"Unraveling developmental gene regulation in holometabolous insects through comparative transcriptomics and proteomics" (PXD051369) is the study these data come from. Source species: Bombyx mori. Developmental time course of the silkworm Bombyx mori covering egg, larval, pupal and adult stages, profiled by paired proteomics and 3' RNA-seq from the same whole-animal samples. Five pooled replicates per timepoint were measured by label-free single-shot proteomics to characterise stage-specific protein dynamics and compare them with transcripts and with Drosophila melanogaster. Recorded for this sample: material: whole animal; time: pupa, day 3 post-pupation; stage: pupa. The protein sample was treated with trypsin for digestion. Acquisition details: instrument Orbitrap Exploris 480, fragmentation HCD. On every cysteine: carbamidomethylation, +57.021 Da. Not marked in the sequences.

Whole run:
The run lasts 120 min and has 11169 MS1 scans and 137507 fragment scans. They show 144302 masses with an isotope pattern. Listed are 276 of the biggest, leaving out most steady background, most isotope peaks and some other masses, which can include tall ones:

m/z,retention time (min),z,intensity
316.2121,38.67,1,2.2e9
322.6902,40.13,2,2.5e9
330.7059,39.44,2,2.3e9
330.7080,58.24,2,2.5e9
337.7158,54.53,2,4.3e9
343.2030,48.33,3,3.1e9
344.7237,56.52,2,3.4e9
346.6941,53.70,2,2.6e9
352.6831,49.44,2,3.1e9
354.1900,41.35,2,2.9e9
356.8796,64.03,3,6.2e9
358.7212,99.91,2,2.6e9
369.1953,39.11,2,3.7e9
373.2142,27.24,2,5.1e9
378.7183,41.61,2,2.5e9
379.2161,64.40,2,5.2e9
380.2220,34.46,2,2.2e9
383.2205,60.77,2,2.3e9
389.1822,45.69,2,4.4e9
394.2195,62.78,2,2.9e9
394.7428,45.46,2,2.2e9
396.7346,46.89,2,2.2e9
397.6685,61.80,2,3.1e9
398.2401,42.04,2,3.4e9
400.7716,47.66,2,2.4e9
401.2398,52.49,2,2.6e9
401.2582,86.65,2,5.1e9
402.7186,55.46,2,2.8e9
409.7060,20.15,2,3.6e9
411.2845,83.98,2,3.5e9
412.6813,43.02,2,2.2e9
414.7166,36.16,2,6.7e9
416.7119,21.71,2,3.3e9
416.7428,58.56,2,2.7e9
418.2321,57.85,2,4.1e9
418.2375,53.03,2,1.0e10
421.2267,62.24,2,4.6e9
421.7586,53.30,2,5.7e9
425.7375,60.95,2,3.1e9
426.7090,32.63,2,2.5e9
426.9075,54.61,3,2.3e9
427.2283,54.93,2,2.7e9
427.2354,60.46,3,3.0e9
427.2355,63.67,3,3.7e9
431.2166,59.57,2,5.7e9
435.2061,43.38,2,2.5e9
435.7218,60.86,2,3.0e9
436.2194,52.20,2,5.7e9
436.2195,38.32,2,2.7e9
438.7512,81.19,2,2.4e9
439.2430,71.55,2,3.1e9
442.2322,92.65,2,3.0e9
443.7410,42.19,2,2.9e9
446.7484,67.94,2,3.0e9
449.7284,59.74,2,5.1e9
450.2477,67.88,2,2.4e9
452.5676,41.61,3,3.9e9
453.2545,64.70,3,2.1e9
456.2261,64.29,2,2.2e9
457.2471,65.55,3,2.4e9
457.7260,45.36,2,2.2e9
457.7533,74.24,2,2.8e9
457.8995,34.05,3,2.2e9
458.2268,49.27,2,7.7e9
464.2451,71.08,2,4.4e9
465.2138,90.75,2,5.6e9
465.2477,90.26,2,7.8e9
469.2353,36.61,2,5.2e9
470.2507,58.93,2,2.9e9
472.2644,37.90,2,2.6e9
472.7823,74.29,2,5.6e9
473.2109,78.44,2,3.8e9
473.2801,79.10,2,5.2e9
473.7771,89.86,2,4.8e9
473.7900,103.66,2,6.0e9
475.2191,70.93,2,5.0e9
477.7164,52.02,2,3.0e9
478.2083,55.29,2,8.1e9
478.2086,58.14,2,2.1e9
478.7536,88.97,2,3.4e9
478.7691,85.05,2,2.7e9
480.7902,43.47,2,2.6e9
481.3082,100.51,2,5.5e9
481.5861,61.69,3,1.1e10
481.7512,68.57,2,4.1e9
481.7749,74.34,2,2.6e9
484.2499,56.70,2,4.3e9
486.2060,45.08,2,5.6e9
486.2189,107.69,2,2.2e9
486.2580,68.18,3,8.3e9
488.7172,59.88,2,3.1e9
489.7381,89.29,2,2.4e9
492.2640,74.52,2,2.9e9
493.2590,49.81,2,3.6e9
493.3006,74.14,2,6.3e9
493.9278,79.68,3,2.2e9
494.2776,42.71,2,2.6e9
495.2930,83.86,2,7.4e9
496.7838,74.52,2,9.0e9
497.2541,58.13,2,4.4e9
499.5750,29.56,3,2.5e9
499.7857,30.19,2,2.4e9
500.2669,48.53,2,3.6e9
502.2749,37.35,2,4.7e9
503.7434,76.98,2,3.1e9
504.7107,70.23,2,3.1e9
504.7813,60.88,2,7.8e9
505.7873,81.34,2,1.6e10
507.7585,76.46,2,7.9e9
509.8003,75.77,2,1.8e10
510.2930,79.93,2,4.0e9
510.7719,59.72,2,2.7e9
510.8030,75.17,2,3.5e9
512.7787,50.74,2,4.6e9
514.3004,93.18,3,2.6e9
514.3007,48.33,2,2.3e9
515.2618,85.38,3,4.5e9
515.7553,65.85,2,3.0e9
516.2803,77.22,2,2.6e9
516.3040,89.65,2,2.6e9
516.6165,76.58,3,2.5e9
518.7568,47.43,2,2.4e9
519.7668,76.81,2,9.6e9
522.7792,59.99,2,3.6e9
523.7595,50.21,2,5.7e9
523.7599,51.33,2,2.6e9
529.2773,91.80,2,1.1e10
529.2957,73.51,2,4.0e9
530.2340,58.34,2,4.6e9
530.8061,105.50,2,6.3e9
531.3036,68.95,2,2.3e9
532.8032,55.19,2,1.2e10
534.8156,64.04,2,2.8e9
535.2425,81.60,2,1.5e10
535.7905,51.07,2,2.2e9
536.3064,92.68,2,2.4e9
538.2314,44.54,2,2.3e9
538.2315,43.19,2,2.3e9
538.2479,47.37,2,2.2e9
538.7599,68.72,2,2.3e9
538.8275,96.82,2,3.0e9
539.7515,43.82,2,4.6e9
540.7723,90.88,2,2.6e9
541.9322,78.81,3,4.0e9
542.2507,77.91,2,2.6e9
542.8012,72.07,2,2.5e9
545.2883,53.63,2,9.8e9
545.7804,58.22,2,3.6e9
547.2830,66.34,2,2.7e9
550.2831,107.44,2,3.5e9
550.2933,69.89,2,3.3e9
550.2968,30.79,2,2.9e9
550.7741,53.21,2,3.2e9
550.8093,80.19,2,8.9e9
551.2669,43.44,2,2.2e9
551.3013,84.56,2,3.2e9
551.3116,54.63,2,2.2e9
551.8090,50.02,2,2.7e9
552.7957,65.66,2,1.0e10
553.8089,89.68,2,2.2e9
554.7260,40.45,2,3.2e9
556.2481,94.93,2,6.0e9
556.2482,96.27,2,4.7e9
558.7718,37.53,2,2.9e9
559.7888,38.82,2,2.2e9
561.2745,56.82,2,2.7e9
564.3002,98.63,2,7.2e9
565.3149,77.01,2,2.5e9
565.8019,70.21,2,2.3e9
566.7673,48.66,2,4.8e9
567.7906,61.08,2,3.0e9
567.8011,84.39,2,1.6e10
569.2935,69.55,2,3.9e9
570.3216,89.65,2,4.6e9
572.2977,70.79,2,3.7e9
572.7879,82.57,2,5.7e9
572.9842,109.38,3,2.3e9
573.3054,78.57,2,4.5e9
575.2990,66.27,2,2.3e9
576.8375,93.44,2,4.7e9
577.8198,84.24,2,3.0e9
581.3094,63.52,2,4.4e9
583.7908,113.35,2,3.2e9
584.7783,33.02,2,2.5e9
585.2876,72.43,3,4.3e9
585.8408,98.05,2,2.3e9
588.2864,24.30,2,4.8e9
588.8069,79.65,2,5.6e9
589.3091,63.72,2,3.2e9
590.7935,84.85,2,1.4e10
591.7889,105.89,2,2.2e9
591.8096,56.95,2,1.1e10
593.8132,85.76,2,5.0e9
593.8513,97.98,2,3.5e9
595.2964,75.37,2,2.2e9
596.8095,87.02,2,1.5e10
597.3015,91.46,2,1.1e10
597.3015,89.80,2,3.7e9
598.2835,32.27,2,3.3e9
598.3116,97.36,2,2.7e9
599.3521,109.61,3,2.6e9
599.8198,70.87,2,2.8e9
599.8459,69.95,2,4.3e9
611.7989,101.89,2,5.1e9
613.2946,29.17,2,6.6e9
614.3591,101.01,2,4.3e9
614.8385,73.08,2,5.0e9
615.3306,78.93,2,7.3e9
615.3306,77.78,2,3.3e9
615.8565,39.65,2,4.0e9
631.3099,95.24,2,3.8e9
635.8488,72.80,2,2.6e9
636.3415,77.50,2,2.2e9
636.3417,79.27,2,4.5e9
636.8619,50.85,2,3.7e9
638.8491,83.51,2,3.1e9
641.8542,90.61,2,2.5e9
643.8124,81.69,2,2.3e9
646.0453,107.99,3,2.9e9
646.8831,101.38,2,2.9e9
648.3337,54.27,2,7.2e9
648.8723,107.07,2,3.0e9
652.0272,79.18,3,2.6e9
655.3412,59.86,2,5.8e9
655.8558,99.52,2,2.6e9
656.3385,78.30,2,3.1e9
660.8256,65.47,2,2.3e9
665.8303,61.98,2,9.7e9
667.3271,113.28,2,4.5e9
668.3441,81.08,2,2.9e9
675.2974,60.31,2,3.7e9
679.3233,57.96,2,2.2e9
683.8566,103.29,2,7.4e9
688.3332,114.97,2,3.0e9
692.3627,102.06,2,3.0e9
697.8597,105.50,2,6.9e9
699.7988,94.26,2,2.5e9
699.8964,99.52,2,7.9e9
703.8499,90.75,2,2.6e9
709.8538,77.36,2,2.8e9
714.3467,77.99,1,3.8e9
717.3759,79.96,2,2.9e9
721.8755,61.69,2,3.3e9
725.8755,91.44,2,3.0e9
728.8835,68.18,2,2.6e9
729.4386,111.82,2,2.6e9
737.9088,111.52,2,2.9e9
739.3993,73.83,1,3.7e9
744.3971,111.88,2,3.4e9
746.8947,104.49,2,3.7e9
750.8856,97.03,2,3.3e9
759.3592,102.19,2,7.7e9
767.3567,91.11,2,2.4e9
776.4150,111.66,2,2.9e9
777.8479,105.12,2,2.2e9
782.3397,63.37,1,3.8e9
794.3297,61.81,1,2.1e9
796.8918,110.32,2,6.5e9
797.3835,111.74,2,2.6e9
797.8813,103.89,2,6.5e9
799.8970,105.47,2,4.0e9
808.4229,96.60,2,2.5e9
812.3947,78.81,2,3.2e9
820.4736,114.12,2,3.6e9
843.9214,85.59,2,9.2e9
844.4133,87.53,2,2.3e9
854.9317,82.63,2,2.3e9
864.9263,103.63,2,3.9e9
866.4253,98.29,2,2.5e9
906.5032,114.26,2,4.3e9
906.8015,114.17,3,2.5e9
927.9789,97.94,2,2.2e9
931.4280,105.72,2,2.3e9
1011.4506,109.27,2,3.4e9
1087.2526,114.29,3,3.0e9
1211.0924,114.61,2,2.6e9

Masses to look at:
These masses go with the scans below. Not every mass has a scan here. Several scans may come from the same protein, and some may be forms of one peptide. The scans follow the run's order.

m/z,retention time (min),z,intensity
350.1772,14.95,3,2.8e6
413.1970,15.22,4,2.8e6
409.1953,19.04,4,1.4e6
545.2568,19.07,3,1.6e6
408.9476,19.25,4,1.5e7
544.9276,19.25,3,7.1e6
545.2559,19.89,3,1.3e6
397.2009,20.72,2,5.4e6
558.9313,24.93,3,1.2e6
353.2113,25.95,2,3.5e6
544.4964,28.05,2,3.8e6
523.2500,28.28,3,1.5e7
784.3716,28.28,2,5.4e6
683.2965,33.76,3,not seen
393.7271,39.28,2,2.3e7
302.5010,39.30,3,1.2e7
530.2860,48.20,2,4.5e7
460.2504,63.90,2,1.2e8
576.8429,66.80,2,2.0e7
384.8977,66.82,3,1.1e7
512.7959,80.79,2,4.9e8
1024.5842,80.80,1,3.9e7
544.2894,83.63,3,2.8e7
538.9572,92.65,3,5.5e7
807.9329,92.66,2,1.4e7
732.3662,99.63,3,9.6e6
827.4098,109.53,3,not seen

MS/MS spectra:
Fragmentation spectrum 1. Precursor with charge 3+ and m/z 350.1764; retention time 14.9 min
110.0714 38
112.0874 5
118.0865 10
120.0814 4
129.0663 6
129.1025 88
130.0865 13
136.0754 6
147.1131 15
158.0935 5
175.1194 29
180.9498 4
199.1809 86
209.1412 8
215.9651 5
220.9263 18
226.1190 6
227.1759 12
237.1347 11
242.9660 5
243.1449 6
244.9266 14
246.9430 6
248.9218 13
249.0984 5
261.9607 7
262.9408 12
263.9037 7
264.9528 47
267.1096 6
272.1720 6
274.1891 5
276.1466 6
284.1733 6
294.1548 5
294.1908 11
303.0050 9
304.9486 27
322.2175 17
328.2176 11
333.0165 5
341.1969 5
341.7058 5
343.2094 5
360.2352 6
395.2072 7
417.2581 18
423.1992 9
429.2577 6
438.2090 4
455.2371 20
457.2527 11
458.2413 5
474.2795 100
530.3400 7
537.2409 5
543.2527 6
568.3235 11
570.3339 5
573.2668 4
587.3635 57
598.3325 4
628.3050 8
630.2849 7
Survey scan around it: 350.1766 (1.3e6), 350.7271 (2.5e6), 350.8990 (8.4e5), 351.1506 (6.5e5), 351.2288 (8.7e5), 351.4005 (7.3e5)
Best hit: HVGENVEHK
Reliability: highly likely
Competing matches: n/a
From: Hypoxia up-regulated protein 1 (101746297, A0A1L6UW57)
Peak labels: 147.1131: y1, 284.1733: y2, 237.1347: b2, 294.1548: b3, 423.1992: b4, 537.2409: b5, 129.1025: y1-H2O, 130.0865: y1-NH3, 395.2072: y3-H2O, 276.1466: b3-H2O, 209.1412: a2, 110.0714: imm. H

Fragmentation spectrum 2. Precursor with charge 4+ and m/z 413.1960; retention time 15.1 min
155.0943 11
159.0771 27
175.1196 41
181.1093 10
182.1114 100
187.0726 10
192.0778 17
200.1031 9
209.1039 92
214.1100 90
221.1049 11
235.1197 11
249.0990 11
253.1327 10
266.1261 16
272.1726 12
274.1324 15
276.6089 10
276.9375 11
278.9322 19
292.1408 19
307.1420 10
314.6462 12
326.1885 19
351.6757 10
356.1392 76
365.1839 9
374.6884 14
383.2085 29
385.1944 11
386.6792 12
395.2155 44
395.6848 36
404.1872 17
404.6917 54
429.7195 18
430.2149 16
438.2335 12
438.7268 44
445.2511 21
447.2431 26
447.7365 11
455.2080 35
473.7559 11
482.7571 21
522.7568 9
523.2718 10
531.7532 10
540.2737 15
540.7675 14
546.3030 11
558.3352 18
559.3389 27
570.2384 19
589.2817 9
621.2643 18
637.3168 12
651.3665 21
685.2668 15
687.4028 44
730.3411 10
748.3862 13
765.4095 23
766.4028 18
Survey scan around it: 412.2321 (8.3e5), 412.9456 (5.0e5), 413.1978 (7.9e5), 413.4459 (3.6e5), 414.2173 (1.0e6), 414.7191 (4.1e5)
Best hit: AHM[+15.9949]VDDAQNNRPHK isolated at M+1
Reliability: almost certain
Competing matches: n/a
From: RRM domain-containing protein (A0A8R2LUT6)
Peak labels: 651.3665: y5, 326.1885: y5^2, 765.4095: y6, 383.2085: y6^2, 447.2431: y7^2, 482.7571: y8^2, 540.2737: y9^2, 209.1039: b2, 356.1392: b3, 455.2080: b4, 570.2384: b5, 685.2668: b6, 748.3862: y6-NH3, 438.7268: y7-NH3^2, 531.7532: y9-NH3^2, 589.2817: y10-NH3^2, 292.1408: b3-CH4SO, 621.2643: b6-CH4SO, 181.1093: a2, 385.1944: int(NNR)

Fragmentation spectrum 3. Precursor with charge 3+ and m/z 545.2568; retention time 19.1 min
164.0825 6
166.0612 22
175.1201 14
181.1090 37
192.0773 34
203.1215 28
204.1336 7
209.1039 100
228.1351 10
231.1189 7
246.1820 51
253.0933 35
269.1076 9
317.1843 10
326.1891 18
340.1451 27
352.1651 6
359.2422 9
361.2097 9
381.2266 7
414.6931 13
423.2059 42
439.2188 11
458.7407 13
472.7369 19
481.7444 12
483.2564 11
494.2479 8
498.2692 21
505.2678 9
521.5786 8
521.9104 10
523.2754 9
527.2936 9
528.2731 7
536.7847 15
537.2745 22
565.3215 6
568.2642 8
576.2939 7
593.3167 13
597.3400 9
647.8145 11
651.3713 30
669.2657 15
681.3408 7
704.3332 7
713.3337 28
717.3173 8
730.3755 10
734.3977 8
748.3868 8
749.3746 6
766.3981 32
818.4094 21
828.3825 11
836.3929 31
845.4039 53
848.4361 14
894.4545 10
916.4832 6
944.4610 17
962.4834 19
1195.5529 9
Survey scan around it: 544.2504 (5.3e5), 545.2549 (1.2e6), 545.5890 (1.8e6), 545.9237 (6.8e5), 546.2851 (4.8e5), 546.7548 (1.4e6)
Best hit: AHMVDDAQN[+0.9840]NRPHK
Reliability: almost certain
Competing matches: n/a
From: RRM domain-containing protein (A0A8R2LUT6)
Peak labels: 381.2266: y3, 651.3713: y5, 326.1891: y5^2, 766.3981: y6, 894.4545: y7, 483.2564: y8^2, 1195.5529: y10, 647.8145: y11^2, 713.3337: y12^2, 521.5786: y13^3, 209.1039: b2, 340.1451: b3, 439.2188: b4, 669.2657: b6, 749.3746: y6-NH3, 704.3332: y12-H2O^2, 181.1090: a2, 505.2678: int(NRPH), 521.9104: y13^3 M+1

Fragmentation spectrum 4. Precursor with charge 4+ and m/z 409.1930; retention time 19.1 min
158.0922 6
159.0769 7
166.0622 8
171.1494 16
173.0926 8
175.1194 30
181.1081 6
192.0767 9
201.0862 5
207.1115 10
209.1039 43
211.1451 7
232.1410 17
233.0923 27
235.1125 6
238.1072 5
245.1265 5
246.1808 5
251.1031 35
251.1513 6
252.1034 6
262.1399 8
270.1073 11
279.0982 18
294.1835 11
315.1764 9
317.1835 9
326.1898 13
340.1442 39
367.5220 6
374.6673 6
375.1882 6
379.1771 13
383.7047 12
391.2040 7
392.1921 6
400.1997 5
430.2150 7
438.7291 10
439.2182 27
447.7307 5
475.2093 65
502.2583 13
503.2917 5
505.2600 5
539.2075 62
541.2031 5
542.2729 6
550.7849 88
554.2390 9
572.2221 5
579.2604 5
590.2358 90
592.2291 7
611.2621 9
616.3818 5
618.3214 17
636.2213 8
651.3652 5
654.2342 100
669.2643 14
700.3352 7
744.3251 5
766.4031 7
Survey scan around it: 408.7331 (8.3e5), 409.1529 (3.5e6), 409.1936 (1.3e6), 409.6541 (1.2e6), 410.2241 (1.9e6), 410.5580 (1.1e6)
Same neutral mass as scan 3, at another charge and at about the same time. Recurring here: scan 3's b2, b3, b4, b6, y5, y5^2 and y6.
Best hit: AHMVDDAQN[+0.9840]NRPHK
Reliability: highly likely
Competing matches: n/a
From: RRM domain-containing protein (A0A8R2LUT6)
Peak labels: 651.3652: y5, 326.1898: y5^2, 766.4031: y6, 383.7047: y6^2, 447.7307: y7^2, 209.1039: b2, 340.1442: b3, 439.2182: b4, 554.2390: b5, 669.2643: b6, 744.3251: b13^2, 375.1882: y6-NH3^2, 181.1081: a2

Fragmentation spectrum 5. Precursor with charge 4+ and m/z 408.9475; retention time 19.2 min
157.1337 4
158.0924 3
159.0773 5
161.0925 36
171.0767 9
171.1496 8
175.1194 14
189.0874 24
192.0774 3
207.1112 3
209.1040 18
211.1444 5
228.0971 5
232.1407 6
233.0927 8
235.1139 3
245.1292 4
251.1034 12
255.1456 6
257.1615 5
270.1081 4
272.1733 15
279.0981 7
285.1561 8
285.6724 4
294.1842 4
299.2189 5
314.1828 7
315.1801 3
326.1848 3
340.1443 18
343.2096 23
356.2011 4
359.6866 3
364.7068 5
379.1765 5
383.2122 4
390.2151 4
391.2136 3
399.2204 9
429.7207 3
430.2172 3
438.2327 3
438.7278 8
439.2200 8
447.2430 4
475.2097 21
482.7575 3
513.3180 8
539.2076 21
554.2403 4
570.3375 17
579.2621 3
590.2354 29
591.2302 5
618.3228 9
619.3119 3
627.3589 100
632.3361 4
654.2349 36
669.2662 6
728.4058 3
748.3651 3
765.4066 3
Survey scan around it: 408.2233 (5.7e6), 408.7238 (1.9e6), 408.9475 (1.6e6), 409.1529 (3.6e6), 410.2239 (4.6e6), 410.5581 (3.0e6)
Relative to scan 4, the neutral mass is about 0.98 Da lighter. The peaks in common include scan 4's b2, b3, b4, b5, b6 and y5^2. Shifted by that mass, divided by the ion's charge: that scan's y6 to 765.4066, y6^2 to 383.2122, y7^2 to 447.2430.
Best hit: AHMVDDAQNNRPHK
Reliability: highly likely
Competing matches: n/a
From: RRM domain-containing protein (A0A8R2LUT6)
Peak labels: 326.1848: y5^2, 765.4066: y6, 383.2122: y6^2, 447.2430: y7^2, 482.7575: y8^2, 209.1040: b2, 340.1443: b3, 439.2200: b4, 554.2403: b5, 669.2662: b6, 438.7278: y7-NH3^2

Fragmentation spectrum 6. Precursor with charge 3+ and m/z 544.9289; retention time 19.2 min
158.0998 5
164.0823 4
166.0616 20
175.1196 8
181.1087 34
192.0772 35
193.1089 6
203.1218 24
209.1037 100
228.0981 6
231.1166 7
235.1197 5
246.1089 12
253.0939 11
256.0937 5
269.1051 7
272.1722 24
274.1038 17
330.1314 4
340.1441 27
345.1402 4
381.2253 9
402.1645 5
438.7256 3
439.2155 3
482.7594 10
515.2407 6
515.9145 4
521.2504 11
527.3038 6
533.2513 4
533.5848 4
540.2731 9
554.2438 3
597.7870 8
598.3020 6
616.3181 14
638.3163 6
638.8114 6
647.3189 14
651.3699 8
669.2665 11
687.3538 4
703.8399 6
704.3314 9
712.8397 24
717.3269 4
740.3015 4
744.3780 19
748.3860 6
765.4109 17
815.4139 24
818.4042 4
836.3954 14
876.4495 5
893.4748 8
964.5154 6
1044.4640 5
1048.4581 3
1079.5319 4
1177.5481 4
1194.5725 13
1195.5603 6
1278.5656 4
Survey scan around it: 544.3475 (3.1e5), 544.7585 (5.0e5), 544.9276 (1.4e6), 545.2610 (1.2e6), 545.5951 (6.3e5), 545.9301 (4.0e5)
Same neutral mass as scan 5, in a different charge state and at about the same time. Recurring here: scan 5's b2, b3, b4, b5, b6, y6 and y8^2.
Best hit: AHMVDDAQNNRPHK
Reliability: almost certain
Competing matches: n/a
From: RRM domain-containing protein (A0A8R2LUT6)
Peak labels: 381.2253: y3, 651.3699: y5, 765.4109: y6, 893.4748: y7, 964.5154: y8, 482.7594: y8^2, 1079.5319: y9, 540.2731: y9^2, 1194.5725: y10, 597.7870: y10^2, 647.3189: y11^2, 712.8397: y12^2, 521.2504: y13^3, 209.1037: b2, 340.1441: b3, 439.2155: b4, 554.2438: b5, 669.2665: b6, 740.3015: b7, 748.3860: y6-NH3, 876.4495: y7-NH3, 438.7256: y7-NH3^2, 1177.5481: y10-NH3, 638.3163: y11-H2O^2, 638.8114: y11-NH3^2, 703.8399: y12-H2O^2, 704.3314: y12-NH3^2, 181.1087: a2, 203.1218: int(MV-CO), 231.1166: int(MV), 235.1197: int(PH), 269.1051: int(HM), 330.1314: int(VDD)

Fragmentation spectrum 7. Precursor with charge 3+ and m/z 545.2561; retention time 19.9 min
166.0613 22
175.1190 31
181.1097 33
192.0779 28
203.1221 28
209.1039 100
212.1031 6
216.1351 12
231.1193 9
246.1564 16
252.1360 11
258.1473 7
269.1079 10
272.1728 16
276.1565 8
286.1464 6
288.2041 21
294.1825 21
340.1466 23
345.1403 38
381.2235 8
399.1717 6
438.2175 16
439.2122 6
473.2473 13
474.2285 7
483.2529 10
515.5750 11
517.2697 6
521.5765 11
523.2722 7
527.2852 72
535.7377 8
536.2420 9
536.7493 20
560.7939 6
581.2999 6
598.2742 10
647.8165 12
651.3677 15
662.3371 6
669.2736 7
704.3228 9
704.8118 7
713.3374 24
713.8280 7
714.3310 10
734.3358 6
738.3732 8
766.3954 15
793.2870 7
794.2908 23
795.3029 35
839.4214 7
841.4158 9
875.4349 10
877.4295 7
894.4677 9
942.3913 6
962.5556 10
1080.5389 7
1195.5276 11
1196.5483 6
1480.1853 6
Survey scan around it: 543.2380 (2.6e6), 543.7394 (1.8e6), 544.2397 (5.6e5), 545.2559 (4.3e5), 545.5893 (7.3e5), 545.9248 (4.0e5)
Same precursor as scan 3. Shared peaks include scan 3's y5, y6, y7, y8^2, y10, y11^2, y12^2 and y13^3.
Best hit: AHMVDDAQN[+0.9840]NRPHK
Reliability: highly likely
Competing matches: AHMVDDAQNN[+0.9840]RPHK (less likely)
Too few site-determining ions to place the modification firmly.
From: RRM domain-containing protein (A0A8R2LUT6)
Peak labels (best match): 381.2235: y3, 651.3677: y5, 766.3954: y6, 894.4677: y7, 483.2529: y8^2, 1080.5389: y9, 1195.5276: y10, 598.2742: y10^2, 647.8165: y11^2, 713.3374: y12^2, 521.5765: y13^3, 209.1039: b2, 340.1466: b3, 439.2122: b4, 669.2736: b6, 877.4295: y7-NH3, 704.3228: y12-H2O^2, 704.8118: y12-NH3^2, 536.2420: b5-H2O, 181.1097: a2

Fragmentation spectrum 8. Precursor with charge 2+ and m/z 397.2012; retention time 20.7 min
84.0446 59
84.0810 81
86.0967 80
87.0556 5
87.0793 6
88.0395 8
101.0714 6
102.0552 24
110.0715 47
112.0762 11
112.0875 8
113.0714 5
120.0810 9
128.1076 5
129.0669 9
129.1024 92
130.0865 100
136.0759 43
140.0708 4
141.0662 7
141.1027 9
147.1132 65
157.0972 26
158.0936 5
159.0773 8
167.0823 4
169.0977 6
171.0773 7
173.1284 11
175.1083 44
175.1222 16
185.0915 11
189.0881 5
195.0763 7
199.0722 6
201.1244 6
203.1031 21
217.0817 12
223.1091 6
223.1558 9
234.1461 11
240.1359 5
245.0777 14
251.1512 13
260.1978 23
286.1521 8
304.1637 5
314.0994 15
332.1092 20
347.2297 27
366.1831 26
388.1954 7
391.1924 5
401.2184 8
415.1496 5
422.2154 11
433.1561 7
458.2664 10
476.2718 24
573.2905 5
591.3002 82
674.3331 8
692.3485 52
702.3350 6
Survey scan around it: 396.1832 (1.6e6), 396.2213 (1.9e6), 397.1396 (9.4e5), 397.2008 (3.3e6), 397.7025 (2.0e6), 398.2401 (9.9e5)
Best hit: TTDESLK
Reliability: almost certain
Competing matches: n/a
From: RRM domain-containing protein (A0A8R2LUT6)
Peak labels: 147.1132: y1, 260.1978: y2, 347.2297: y3, 476.2718: y4, 591.3002: y5, 692.3485: y6, 203.1031: b2, 129.1024: y1-H2O, 130.0865: y1-NH3, 458.2664: y4-H2O, 573.2905: y5-H2O, 674.3331: y6-H2O, 185.0915: b2-H2O, 175.1083: a2, 388.1954: p-H2O^2, 173.1284: int(SL-CO), 189.0881: int(TD-CO), 199.0722: int(TD-H2O), 201.1244: int(SL), 217.0817: int(TD), 245.0777: int(DE), 314.0994: int(DES-H2O), 332.1092: int(DES), 433.1561: int(TDES), 84.0446: imm. E-H2O, 84.0810: imm. K-NH3, 86.0967: imm. L/I, 88.0395: imm. D, 102.0552: imm. E

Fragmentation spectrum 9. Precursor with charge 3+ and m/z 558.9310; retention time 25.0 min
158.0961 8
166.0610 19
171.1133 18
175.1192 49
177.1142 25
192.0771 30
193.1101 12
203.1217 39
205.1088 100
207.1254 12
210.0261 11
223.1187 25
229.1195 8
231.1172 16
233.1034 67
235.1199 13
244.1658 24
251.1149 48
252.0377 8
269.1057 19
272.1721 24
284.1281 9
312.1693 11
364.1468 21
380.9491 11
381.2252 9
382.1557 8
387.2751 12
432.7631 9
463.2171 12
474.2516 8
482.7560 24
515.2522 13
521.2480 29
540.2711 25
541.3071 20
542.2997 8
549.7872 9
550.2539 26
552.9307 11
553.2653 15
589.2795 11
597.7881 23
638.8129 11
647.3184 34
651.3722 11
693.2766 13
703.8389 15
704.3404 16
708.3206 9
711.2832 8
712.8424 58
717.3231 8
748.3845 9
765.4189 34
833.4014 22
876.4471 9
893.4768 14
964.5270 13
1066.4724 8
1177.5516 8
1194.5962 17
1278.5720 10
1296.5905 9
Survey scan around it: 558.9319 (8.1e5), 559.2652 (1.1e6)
Against scan 6, this peptide measures about 42.01 Da heavier. The peaks in common include scan 6's y6, y7, y8^2, y9^2, y10^2, y11^2, y12^2 and y13^3. Shifted by that mass: that scan's b2 to 251.1149, b3 to 382.1557, b6 to 711.2832.
Best hit: [+42.0106]-AHMVDDAQNNRPHK
Reliability: more likely than not
Competing matches: n/a
From: RRM domain-containing protein (A0A8R2LUT6), if the peptide is right
Peak labels: 381.2252: y3, 651.3722: y5, 765.4189: y6, 893.4768: y7, 482.7560: y8^2, 540.2711: y9^2, 597.7881: y10^2, 647.3184: y11^2, 712.8424: y12^2, 521.2480: y13^3, 251.1149: b2, 382.1557: b3, 711.2832: b6, 748.3845: y6-NH3, 876.4471: y7-NH3, 474.2516: y8-NH3^2, 1177.5516: y10-NH3, 589.2795: y10-NH3^2, 638.8129: y11-NH3^2, 703.8389: y12-H2O^2, 233.1034: b2-H2O, 364.1468: b3-H2O, 463.2171: b4-H2O, 693.2766: b6-H2O, 223.1187: a2, 552.9307: p-H2O^3, 553.2653: p-NH3^3, 203.1217: int(MV-CO), 207.1254: int(PH-CO), 231.1172: int(MV), 235.1199: int(PH), 269.1057: int(HM), 704.3404: y12-H2O^2 M+1

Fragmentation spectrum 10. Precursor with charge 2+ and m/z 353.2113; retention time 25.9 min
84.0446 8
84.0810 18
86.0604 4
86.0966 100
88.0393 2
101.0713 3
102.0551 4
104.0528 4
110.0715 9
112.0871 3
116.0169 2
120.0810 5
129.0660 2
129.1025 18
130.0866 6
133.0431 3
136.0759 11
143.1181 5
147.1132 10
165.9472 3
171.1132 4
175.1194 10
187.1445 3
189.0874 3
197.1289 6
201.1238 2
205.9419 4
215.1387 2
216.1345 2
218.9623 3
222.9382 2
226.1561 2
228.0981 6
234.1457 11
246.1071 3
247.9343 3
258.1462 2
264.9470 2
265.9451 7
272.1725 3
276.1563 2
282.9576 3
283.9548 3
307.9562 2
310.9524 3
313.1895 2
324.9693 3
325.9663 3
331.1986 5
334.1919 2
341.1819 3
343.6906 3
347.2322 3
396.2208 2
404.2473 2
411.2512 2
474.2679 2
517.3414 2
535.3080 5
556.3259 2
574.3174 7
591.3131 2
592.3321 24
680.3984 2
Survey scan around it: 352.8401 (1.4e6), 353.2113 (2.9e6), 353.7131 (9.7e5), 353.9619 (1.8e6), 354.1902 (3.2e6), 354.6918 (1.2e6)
Best hit: IGSTISK
Reliability: highly likely
Competing matches: n/a
From: Hypoxia up-regulated protein 1 (101746297, A0A1L6UW57)
Peak labels: 147.1132: y1, 234.1457: y2, 347.2322: y3, 535.3080: y5, 592.3321: y6, 171.1132: b2, 258.1462: b3, 129.1025: y1-H2O, 130.0866: y1-NH3, 216.1345: y2-H2O, 574.3174: y6-H2O, 341.1819: b4-H2O, 143.1181: a2, 187.1445: int(TI-CO), 189.0874: int(ST), 197.1289: int(TI-H2O), 201.1238: int(IS), 215.1387: int(TI), 228.0981: int(GST-H2O), 246.1071: int(GST), 84.0810: imm. K-NH3, 86.0966: imm. L/I

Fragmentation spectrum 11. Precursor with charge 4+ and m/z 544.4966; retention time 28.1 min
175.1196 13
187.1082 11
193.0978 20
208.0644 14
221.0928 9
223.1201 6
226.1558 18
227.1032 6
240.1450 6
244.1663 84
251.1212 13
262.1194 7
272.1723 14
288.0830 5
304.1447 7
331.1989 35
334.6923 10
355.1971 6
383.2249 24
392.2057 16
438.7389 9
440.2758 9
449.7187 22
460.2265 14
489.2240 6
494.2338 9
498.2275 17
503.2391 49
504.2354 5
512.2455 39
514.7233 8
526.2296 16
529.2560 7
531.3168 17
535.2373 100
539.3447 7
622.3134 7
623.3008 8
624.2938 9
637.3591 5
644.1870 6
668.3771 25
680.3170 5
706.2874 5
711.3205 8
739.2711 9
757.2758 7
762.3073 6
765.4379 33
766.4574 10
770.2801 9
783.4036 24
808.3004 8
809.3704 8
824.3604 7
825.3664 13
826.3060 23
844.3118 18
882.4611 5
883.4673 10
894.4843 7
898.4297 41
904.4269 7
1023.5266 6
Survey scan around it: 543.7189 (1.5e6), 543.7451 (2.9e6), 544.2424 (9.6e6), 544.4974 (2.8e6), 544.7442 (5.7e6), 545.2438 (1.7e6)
Best hit: M[+15.9949]RPQN[+0.9840]GDDGYEEPEVHRK isolated at M+1
Reliability: highly likely
Competing matches: n/a
From: RRM domain-containing protein (A0A8R2LUT6)
Peak labels: 440.2758: y3, 539.3447: y4, 668.3771: y5, 334.6923: y5^2, 765.4379: y6, 383.2249: y6^2, 894.4843: y7, 1023.5266: y8, 622.3134: y10^2, 304.1447: b2, 529.2560: b4, 438.7389: y7-H2O^2, 240.1450: b2-CH4SO

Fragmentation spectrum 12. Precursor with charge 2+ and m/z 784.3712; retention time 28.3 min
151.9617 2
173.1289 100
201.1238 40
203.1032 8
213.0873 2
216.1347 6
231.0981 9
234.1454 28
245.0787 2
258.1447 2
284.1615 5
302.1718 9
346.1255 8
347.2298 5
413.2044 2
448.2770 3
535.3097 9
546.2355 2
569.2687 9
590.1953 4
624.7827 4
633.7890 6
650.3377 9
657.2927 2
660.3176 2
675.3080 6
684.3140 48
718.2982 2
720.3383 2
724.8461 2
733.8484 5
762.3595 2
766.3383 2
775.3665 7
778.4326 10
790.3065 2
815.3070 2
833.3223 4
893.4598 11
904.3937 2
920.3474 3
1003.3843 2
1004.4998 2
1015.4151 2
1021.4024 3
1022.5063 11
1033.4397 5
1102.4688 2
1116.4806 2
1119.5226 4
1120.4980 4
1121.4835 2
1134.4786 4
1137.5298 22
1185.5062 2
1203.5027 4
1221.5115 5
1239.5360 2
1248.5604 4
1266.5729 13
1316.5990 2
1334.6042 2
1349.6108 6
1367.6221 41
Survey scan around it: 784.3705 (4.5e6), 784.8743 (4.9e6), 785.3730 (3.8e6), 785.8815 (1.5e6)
Best hit: TVTEDEDKDSTLSK
Reliability: almost certain
Competing matches: n/a
From: Hypoxia up-regulated protein 1 (101746297, A0A1L6UW57)
Peak labels: 234.1454: y2, 347.2298: y3, 448.2770: y4, 535.3097: y5, 650.3377: y6, 778.4326: y7, 893.4598: y8, 1022.5063: y9, 1137.5298: y10, 569.2687: y10^2, 1266.5729: y11, 633.7890: y11^2, 1367.6221: y12, 684.3140: y12^2, 733.8484: y13^2, 201.1238: b2, 302.1718: b3, 790.3065: b7, 1033.4397: b9, 1221.5115: b11, 1334.6042: b12, 216.1347: y2-H2O, 1004.4998: y9-H2O, 1119.5226: y10-H2O, 1120.4980: y10-NH3, 1248.5604: y11-H2O, 624.7827: y11-H2O^2, 1349.6108: y12-H2O, 675.3080: y12-H2O^2, 724.8461: y13-H2O^2, 284.1615: b3-H2O, 413.2044: b4-H2O, 1015.4151: b9-H2O, 1203.5027: b11-H2O, 1316.5990: b12-H2O, 173.1289: a2, 775.3665: p-H2O^2, 203.1032: int(TE-CO), 213.0873: int(TE-H2O), 231.0981: int(TE), 245.0787: int(ED), 346.1255: int(TED)

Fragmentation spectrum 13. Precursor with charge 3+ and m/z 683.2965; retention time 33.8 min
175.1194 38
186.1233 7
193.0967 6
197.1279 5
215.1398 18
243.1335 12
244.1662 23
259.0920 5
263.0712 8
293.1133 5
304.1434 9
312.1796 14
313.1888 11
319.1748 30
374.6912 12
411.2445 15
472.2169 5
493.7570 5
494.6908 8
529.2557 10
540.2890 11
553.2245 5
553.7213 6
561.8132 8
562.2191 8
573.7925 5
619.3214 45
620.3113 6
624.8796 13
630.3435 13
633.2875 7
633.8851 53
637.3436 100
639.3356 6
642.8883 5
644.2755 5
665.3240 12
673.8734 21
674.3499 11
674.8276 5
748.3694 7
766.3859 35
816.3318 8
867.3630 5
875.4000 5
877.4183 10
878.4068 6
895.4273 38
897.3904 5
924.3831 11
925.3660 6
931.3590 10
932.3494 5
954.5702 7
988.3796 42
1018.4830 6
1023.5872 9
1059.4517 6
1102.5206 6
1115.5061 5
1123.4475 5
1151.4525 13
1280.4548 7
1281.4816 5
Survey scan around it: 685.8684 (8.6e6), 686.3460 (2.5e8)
Best hit: M[+15.9949]RPQN[+0.9840]GDDGYEEPEVHR isolated at M+2
Reliability: highly likely
Competing matches: n/a
From: RRM domain-containing protein (A0A8R2LUT6)
Peak labels: 175.1194: y1, 312.1796: y2, 411.2445: y3, 540.2890: y4, 637.3436: y5, 319.1748: y5^2, 766.3859: y6, 895.4273: y7, 1115.5061: y9, 304.1434: b2, 529.2557: b4, 644.2755: b5, 816.3318: b7, 931.3590: b8, 988.3796: b9, 494.6908: b9^2, 1151.4525: b10, 620.3113: y5-NH3, 748.3694: y6-H2O, 374.6912: y6-H2O^2, 877.4183: y7-H2O, 878.4068: y7-NH3, 867.3630: b8-CH4SO, 924.3831: b9-CH4SO, 1123.4475: a10, 259.0920: int(EE), 293.1133: int(YE)

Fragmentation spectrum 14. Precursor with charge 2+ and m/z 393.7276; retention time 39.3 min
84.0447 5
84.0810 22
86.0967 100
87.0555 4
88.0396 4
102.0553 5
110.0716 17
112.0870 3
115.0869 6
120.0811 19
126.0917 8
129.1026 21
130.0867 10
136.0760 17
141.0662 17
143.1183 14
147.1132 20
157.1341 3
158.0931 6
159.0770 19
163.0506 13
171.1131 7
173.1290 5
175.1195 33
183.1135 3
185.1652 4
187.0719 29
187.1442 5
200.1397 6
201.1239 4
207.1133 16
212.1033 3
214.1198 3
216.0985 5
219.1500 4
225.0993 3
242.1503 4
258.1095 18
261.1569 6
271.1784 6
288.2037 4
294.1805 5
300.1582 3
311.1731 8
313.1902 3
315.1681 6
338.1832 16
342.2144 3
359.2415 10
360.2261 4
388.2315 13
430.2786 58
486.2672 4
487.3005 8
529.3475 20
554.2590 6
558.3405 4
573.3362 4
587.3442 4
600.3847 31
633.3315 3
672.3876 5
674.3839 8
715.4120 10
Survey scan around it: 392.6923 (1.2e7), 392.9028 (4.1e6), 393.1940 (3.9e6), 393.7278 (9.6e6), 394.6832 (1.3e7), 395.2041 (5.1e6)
Best hit: ADAVAAIR
Reliability: almost certain
Competing matches: n/a
From: Hypoxia up-regulated protein 1 (101746297, A0A1L6UW57)
Peak labels: 175.1195: y1, 288.2037: y2, 359.2415: y3, 430.2786: y4, 529.3475: y5, 600.3847: y6, 715.4120: y7, 187.0719: b2, 258.1095: b3, 158.0931: y1-NH3, 271.1784: y2-NH3, 342.2144: y3-NH3, 159.0770: a2, 143.1183: int(AV-CO), 171.1131: int(AV), 242.1503: int(AVA), 313.1902: int(AVAA), 86.0967: imm. L/I, 88.0396: imm. D, 112.0870: imm. R-NH3

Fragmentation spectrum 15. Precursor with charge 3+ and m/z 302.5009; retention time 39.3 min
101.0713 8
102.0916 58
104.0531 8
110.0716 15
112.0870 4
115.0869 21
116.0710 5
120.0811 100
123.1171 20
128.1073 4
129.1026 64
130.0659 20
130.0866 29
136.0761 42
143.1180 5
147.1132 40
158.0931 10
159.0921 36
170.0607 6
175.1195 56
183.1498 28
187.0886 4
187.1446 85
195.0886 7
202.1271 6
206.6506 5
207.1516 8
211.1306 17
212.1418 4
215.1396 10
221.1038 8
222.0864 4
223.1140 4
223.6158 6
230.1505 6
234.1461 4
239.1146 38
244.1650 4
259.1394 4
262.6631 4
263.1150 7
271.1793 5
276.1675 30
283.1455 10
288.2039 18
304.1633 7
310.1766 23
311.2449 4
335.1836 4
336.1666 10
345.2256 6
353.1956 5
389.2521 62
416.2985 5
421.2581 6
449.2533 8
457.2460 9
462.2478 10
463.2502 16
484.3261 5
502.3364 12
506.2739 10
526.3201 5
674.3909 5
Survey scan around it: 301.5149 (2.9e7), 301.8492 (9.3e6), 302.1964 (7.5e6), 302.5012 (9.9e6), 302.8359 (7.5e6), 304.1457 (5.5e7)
Best hit: THPIFYK
Reliability: more likely than not
Competing matches: n/a
From: Hypoxia up-regulated protein 1 (101746297, A0A1L6UW57), if the peptide is right
Peak labels: 147.1132: y1, 310.1766: y2, 457.2460: y3, 239.1146: b2, 336.1666: b3, 449.2533: b4, 129.1026: y1-H2O, 130.0866: y1-NH3, 221.1038: b2-H2O, 421.2581: a4, 110.0716: imm. H, 120.0811: imm. F, 136.0761: imm. Y

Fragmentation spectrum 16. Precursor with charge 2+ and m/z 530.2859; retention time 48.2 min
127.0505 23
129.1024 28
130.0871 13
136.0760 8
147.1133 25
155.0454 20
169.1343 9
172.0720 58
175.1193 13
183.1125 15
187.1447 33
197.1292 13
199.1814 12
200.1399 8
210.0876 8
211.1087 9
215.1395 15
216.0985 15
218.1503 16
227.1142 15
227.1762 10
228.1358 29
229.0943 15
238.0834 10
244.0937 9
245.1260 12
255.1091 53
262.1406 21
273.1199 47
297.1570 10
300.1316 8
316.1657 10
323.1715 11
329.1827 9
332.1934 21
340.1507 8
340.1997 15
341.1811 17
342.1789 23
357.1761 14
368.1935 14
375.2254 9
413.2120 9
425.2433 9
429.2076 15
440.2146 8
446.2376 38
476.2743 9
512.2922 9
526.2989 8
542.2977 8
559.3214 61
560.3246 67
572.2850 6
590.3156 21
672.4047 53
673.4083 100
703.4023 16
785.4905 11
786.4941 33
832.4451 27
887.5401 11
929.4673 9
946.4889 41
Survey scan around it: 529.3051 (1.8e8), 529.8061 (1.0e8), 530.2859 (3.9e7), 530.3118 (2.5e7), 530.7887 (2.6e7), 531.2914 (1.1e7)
Best hit: INELNTIDK
Reliability: almost certain
Competing matches: n/a
From: Hypoxia up-regulated protein 1 (101746297, A0A1L6UW57)
Peak labels: 147.1133: y1, 262.1406: y2, 375.2254: y3, 476.2743: y4, 590.3156: y5, 703.4023: y6, 832.4451: y7, 946.4889: y8, 228.1358: b2, 357.1761: b3, 129.1024: y1-H2O, 130.0871: y1-NH3, 929.4673: y8-NH3, 211.1087: b2-NH3, 340.1507: b3-NH3, 200.1399: a2, 329.1827: a3

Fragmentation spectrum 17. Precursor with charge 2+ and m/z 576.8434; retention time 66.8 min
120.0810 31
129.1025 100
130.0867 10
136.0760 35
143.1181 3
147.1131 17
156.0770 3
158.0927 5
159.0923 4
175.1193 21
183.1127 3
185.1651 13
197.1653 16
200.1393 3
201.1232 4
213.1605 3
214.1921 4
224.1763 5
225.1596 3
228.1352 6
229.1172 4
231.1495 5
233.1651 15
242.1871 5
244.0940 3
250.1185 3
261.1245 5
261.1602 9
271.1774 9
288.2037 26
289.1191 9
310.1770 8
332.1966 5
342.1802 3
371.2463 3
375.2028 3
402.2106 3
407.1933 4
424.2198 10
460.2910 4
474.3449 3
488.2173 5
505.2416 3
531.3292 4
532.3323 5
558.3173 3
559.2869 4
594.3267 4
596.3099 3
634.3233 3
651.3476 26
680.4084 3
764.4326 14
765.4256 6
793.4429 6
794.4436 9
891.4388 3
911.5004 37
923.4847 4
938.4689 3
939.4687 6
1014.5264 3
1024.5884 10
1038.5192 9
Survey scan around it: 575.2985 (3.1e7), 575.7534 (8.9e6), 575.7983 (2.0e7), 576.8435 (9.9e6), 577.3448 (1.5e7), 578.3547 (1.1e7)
Best hit: KIFIGGLNYK
Reliability: almost certain
Competing matches: n/a
From: RRM domain-containing protein (A0A8R2LUT6)
Peak labels: 147.1131: y1, 310.1770: y2, 424.2198: y3, 594.3267: y5, 651.3476: y6, 764.4326: y7, 911.5004: y8, 1024.5884: y9, 242.1871: b2, 129.1025: y1-H2O, 130.0867: y1-NH3, 407.1933: y3-NH3, 634.3233: y6-NH3, 224.1763: b2-H2O, 225.1596: b2-NH3, 371.2463: b3-H2O, 271.1774: b5-H2O^2, 214.1921: a2, 228.1352: int(IGG), 342.1802: int(GGLN), 375.2028: int(FIGG), 120.0810: imm. F, 136.0760: imm. Y

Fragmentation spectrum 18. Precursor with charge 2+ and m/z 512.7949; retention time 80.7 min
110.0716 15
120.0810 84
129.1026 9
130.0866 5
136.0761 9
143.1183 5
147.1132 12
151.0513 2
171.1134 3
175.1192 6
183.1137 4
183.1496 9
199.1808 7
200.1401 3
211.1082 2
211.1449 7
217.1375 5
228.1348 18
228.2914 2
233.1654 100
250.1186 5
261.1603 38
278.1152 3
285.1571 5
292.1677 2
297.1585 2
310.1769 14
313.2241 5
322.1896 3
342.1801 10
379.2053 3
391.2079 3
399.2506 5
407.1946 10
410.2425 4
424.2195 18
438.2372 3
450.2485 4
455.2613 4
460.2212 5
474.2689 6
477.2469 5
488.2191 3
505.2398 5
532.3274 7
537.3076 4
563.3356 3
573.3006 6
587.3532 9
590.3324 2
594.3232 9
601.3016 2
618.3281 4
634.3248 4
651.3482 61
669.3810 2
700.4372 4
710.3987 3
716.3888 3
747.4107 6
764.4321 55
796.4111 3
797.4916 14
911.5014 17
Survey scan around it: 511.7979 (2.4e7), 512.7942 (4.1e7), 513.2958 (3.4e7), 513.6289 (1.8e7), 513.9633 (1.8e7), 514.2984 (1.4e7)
Against scan 17, this peptide measures about 128.10 Da lighter. Shared peaks include that scan's y1, y2, y3, y5, y6, y7 and y8.
Best hit: IFIGGLNYK
Reliability: almost certain
Competing matches: n/a
From: RRM domain-containing protein (A0A8R2LUT6)
Peak labels: 147.1132: y1, 310.1769: y2, 424.2195: y3, 537.3076: y4, 594.3232: y5, 651.3482: y6, 764.4321: y7, 911.5014: y8, 261.1603: b2, 129.1026: y1-H2O, 130.0866: y1-NH3, 292.1677: y2-H2O, 407.1946: y3-NH3, 634.3248: y6-NH3, 747.4107: y7-NH3, 233.1654: a2, 143.1183: int(IG-CO), 171.1134: int(IG), 250.1186: int(NY-CO), 278.1152: int(NY), 285.1571: int(GLN), 342.1801: int(GGLN), 120.0810: imm. F, 136.0761: imm. Y
Looks chimeric with: INPLLLGER, 2+, precursor 512.81. Ions: 175.1192: y1, 228.1348: b2, 474.2689: y4, 587.3532: y5, 700.4372: y6, 797.4916: y7

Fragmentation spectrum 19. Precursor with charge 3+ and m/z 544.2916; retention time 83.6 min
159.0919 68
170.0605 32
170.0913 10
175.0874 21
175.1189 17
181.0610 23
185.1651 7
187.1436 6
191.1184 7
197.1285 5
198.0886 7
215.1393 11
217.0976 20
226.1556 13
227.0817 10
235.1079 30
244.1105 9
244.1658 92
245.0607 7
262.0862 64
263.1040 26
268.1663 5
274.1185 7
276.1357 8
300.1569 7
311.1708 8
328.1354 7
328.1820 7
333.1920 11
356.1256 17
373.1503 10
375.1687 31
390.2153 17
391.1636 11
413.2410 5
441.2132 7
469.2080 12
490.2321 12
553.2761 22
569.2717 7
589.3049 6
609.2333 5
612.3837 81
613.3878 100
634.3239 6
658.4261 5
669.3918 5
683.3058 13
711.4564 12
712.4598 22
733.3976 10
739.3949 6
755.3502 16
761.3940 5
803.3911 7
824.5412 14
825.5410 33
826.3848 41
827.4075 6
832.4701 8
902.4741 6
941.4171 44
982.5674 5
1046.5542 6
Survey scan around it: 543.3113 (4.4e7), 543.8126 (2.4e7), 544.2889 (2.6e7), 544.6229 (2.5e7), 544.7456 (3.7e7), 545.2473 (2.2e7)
Best hit: WGEIVDVVVM[+15.9949]KDPK
Reliability: almost certain
Competing matches: n/a
From: RRM domain-containing protein (A0A8R2LUT6)
Peak labels: 244.1658: y2, 634.3239: y5, 733.3976: y6, 832.4701: y7, 1046.5542: y9, 244.1105: b2, 373.1503: b3, 226.1556: y2-H2O, 669.3918: y6-CH4SO, 159.0919: imm. W
Looks chimeric with: NM[+15.9949]LVPGLLGR, 2+, precursor 543.31. Ions: 175.1189: y1, 262.0862: b2, 375.1687: b3, 612.3837: y6, 711.4564: y7, 824.5412: y8

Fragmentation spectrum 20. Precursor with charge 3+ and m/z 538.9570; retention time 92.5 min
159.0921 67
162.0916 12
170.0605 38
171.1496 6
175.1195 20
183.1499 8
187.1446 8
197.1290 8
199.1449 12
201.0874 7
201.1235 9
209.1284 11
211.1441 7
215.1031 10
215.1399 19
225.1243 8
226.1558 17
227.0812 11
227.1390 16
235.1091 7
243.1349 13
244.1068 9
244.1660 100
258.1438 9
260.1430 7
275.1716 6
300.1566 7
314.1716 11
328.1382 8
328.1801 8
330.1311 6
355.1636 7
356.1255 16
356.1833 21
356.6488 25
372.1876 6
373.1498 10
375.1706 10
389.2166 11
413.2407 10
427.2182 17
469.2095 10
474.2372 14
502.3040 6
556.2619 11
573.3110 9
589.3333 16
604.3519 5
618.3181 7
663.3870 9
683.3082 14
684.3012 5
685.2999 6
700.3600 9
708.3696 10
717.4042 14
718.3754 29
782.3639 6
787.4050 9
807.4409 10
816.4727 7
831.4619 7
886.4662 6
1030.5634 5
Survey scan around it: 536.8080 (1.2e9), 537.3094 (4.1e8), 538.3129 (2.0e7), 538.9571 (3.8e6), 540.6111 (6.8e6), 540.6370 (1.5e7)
Against scan 19, the neutral mass is about 16.00 Da lighter. Shared peaks include scan 19's b2, b3 and y2. Moved by the same mass: scan 19's y5 to 618.3181, y6 to 717.4042, y7 to 816.4727, y9 to 1030.5634.
Best hit: WGEIVDVVVMKDPK
Reliability: almost certain
Competing matches: n/a
From: RRM domain-containing protein (A0A8R2LUT6)
Peak labels: 244.1660: y2, 618.3181: y5, 717.4042: y6, 816.4727: y7, 1030.5634: y9, 244.1068: b2, 373.1498: b3, 226.1558: y2-H2O, 227.1390: y2-NH3, 700.3600: y6-NH3, 300.1566: int(GEI), 314.1716: int(VDV), 375.1706: int(MKD), 413.2407: int(VDVV), 474.2372: int(VMKD), 159.0921: imm. W

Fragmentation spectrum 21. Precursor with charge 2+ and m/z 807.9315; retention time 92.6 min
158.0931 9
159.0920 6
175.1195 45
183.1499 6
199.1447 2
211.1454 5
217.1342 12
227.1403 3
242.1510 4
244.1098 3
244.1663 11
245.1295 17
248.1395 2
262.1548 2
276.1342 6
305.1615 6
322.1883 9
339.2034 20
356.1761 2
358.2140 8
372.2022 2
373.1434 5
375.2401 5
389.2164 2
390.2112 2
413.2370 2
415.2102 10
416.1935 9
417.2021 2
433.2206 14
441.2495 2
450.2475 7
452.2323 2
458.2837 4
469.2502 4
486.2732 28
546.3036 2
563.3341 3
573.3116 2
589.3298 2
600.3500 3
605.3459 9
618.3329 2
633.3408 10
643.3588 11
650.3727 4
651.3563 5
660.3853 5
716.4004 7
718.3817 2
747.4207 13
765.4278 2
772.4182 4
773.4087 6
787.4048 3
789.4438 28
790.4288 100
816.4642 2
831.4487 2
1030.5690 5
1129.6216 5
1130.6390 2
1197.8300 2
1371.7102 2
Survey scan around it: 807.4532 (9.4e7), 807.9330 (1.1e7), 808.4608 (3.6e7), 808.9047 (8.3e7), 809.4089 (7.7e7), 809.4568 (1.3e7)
Same neutral mass as scan 20, in a different charge state and at about the same time. The peaks in common include that scan's b2, b3, y2, y5, y7 and y9.
Best hit: WGEIVDVVVMKDPK
Reliability: highly likely
Competing matches: n/a
From: RRM domain-containing protein (A0A8R2LUT6)
Peak labels: 244.1663: y2, 618.3329: y5, 816.4642: y7, 1030.5690: y9, 1129.6216: y10, 244.1098: b2, 373.1434: b3, 1371.7102: b12, 227.1403: y2-NH3, 159.0920: imm. W

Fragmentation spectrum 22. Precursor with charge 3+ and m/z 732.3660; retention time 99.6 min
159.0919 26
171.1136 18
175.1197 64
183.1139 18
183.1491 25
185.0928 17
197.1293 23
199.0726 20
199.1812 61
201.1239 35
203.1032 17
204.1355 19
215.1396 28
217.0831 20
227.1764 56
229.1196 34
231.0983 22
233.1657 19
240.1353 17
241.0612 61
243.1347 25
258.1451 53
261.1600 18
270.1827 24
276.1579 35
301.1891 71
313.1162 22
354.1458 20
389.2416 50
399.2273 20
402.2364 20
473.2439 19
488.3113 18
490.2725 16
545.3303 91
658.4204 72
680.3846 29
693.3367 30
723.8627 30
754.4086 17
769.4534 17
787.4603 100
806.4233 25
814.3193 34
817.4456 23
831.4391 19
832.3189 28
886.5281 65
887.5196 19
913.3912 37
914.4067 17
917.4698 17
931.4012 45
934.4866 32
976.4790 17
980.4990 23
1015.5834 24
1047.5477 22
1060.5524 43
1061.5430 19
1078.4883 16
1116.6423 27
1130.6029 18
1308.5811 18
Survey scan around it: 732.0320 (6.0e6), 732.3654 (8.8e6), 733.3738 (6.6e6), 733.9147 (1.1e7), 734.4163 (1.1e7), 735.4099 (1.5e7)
Best hit: ESNEEKDVFTEVEIGVLEK isolated at M+1
Reliability: almost certain
Competing matches: n/a
From: Hypoxia up-regulated protein 1 (101746297, A0A1L6UW57)
Peak labels: 276.1579: y2, 389.2416: y3, 488.3113: y4, 545.3303: y5, 658.4204: y6, 787.4603: y7, 886.5281: y8, 1015.5834: y9, 1116.6423: y10, 217.0831: b2, 832.3189: b7, 931.4012: b8, 1078.4883: b9, 1308.5811: b11, 258.1451: y2-H2O, 769.4534: y7-H2O, 980.4990: y17-H2O^2, 199.0726: b2-H2O, 313.1162: b3-H2O, 814.3193: b7-H2O, 913.3912: b8-H2O, 270.1827: int(IGV), 399.2273: int(VEIG), 490.2725: int(KDVF)

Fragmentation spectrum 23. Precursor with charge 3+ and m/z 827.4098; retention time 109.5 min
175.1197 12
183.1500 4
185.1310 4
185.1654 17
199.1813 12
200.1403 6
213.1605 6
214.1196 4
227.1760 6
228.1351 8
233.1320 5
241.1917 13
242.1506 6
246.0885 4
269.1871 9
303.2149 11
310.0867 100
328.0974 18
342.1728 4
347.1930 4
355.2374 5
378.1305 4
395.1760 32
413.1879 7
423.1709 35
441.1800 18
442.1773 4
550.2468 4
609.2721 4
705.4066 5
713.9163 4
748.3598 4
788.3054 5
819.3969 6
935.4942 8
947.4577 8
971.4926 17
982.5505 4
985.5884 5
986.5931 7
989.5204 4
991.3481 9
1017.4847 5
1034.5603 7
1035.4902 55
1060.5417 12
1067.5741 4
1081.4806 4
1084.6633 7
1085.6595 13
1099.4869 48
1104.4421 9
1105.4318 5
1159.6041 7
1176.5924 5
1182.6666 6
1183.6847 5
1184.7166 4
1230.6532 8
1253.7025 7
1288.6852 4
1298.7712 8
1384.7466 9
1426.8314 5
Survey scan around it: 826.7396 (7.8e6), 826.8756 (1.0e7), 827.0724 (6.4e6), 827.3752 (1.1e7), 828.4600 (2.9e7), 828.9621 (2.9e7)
Best hit: AHFNM[+15.9949]DDSGILNLVNVEFVAEK isolated at M+2
Reliability: less likely
Competing matches: n/a
From: Hypoxia up-regulated protein 1 (101746297, A0A1L6UW57), if the peptide is right
Peak labels: 347.1930: y3, 935.4942: y8, 1034.5603: y9, 991.3481: b9, 1104.4421: b10, 609.2721: b11^2

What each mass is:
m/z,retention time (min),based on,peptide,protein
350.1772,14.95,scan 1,HVGENVEHK,Hypoxia up-regulated protein 1 (A0A1L6UW57)
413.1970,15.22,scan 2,AHM[+15.9949]VDDAQNNRPHK isolated at M+1,RRM domain-containing protein (A0A8R2LUT6)
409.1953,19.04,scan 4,AHMVDDAQN[+0.9840]NRPHK,RRM domain-containing protein (A0A8R2LUT6)
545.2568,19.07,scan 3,AHMVDDAQN[+0.9840]NRPHK,RRM domain-containing protein (A0A8R2LUT6)
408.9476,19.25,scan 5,AHMVDDAQNNRPHK,RRM domain-containing protein (A0A8R2LUT6)
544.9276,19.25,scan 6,AHMVDDAQNNRPHK,RRM domain-containing protein (A0A8R2LUT6)
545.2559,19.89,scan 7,AHMVDDAQN[+0.9840]NRPHK (site uncertain),RRM domain-containing protein (A0A8R2LUT6)
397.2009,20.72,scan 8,TTDESLK,RRM domain-containing protein (A0A8R2LUT6)
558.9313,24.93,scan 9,[+42.0106]-AHMVDDAQNNRPHK (uncertain),"RRM domain-containing protein (A0A8R2LUT6), if the peptide is right"
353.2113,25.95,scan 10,IGSTISK,Hypoxia up-regulated protein 1 (A0A1L6UW57)
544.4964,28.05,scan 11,M[+15.9949]RPQN[+0.9840]GDDGYEEPEVHRK isolated at M+1,RRM domain-containing protein (A0A8R2LUT6)
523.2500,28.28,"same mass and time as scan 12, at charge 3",TVTEDEDKDSTLSK,Hypoxia up-regulated protein 1 (A0A1L6UW57)
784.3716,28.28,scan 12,TVTEDEDKDSTLSK,Hypoxia up-regulated protein 1 (A0A1L6UW57)
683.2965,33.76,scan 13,M[+15.9949]RPQN[+0.9840]GDDGYEEPEVHR isolated at M+2,RRM domain-containing protein (A0A8R2LUT6)
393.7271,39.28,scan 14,ADAVAAIR,Hypoxia up-regulated protein 1 (A0A1L6UW57)
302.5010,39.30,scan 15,THPIFYK (uncertain),"Hypoxia up-regulated protein 1 (A0A1L6UW57), if the peptide is right"
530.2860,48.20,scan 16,INELNTIDK,Hypoxia up-regulated protein 1 (A0A1L6UW57)
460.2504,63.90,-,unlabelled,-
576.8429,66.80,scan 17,KIFIGGLNYK,RRM domain-containing protein (A0A8R2LUT6)
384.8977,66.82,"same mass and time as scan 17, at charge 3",KIFIGGLNYK,RRM domain-containing protein (A0A8R2LUT6)
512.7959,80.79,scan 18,IFIGGLNYK,RRM domain-containing protein (A0A8R2LUT6)
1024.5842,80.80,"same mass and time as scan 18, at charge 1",IFIGGLNYK,RRM domain-containing protein (A0A8R2LUT6)
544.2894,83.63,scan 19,WGEIVDVVVM[+15.9949]KDPK,RRM domain-containing protein (A0A8R2LUT6)
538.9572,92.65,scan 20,WGEIVDVVVMKDPK,RRM domain-containing protein (A0A8R2LUT6)
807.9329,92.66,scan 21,WGEIVDVVVMKDPK,RRM domain-containing protein (A0A8R2LUT6)
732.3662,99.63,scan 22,ESNEEKDVFTEVEIGVLEK isolated at M+1,Hypoxia up-regulated protein 1 (A0A1L6UW57)
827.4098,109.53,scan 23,AHFNM[+15.9949]DDSGILNLVNVEFVAEK isolated at M+2 (only a guess),"Hypoxia up-regulated protein 1 (A0A1L6UW57), if the peptide is right"

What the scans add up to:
- Scans 1, 10, 12, 14, 16 and 22: 6 peptides of Hypoxia up-regulated protein 1 (101746297, A0A1L6UW57). These scans cover residues 516-524, 550-570, 649-657, 745-752 and 771-789 of its 914 residues. Scans 15 and 23 may belong here too.
- Scans 2, 3, 4, 5, 6, 7, 8, 11, 13, 17, 18, 19, 20 and 21: 7 peptides of RRM domain-containing protein (A0A8R2LUT6). These scans cover residues 1-34, 40-53 and 68-81 of its 317 residues. Scan 9 may belong here too.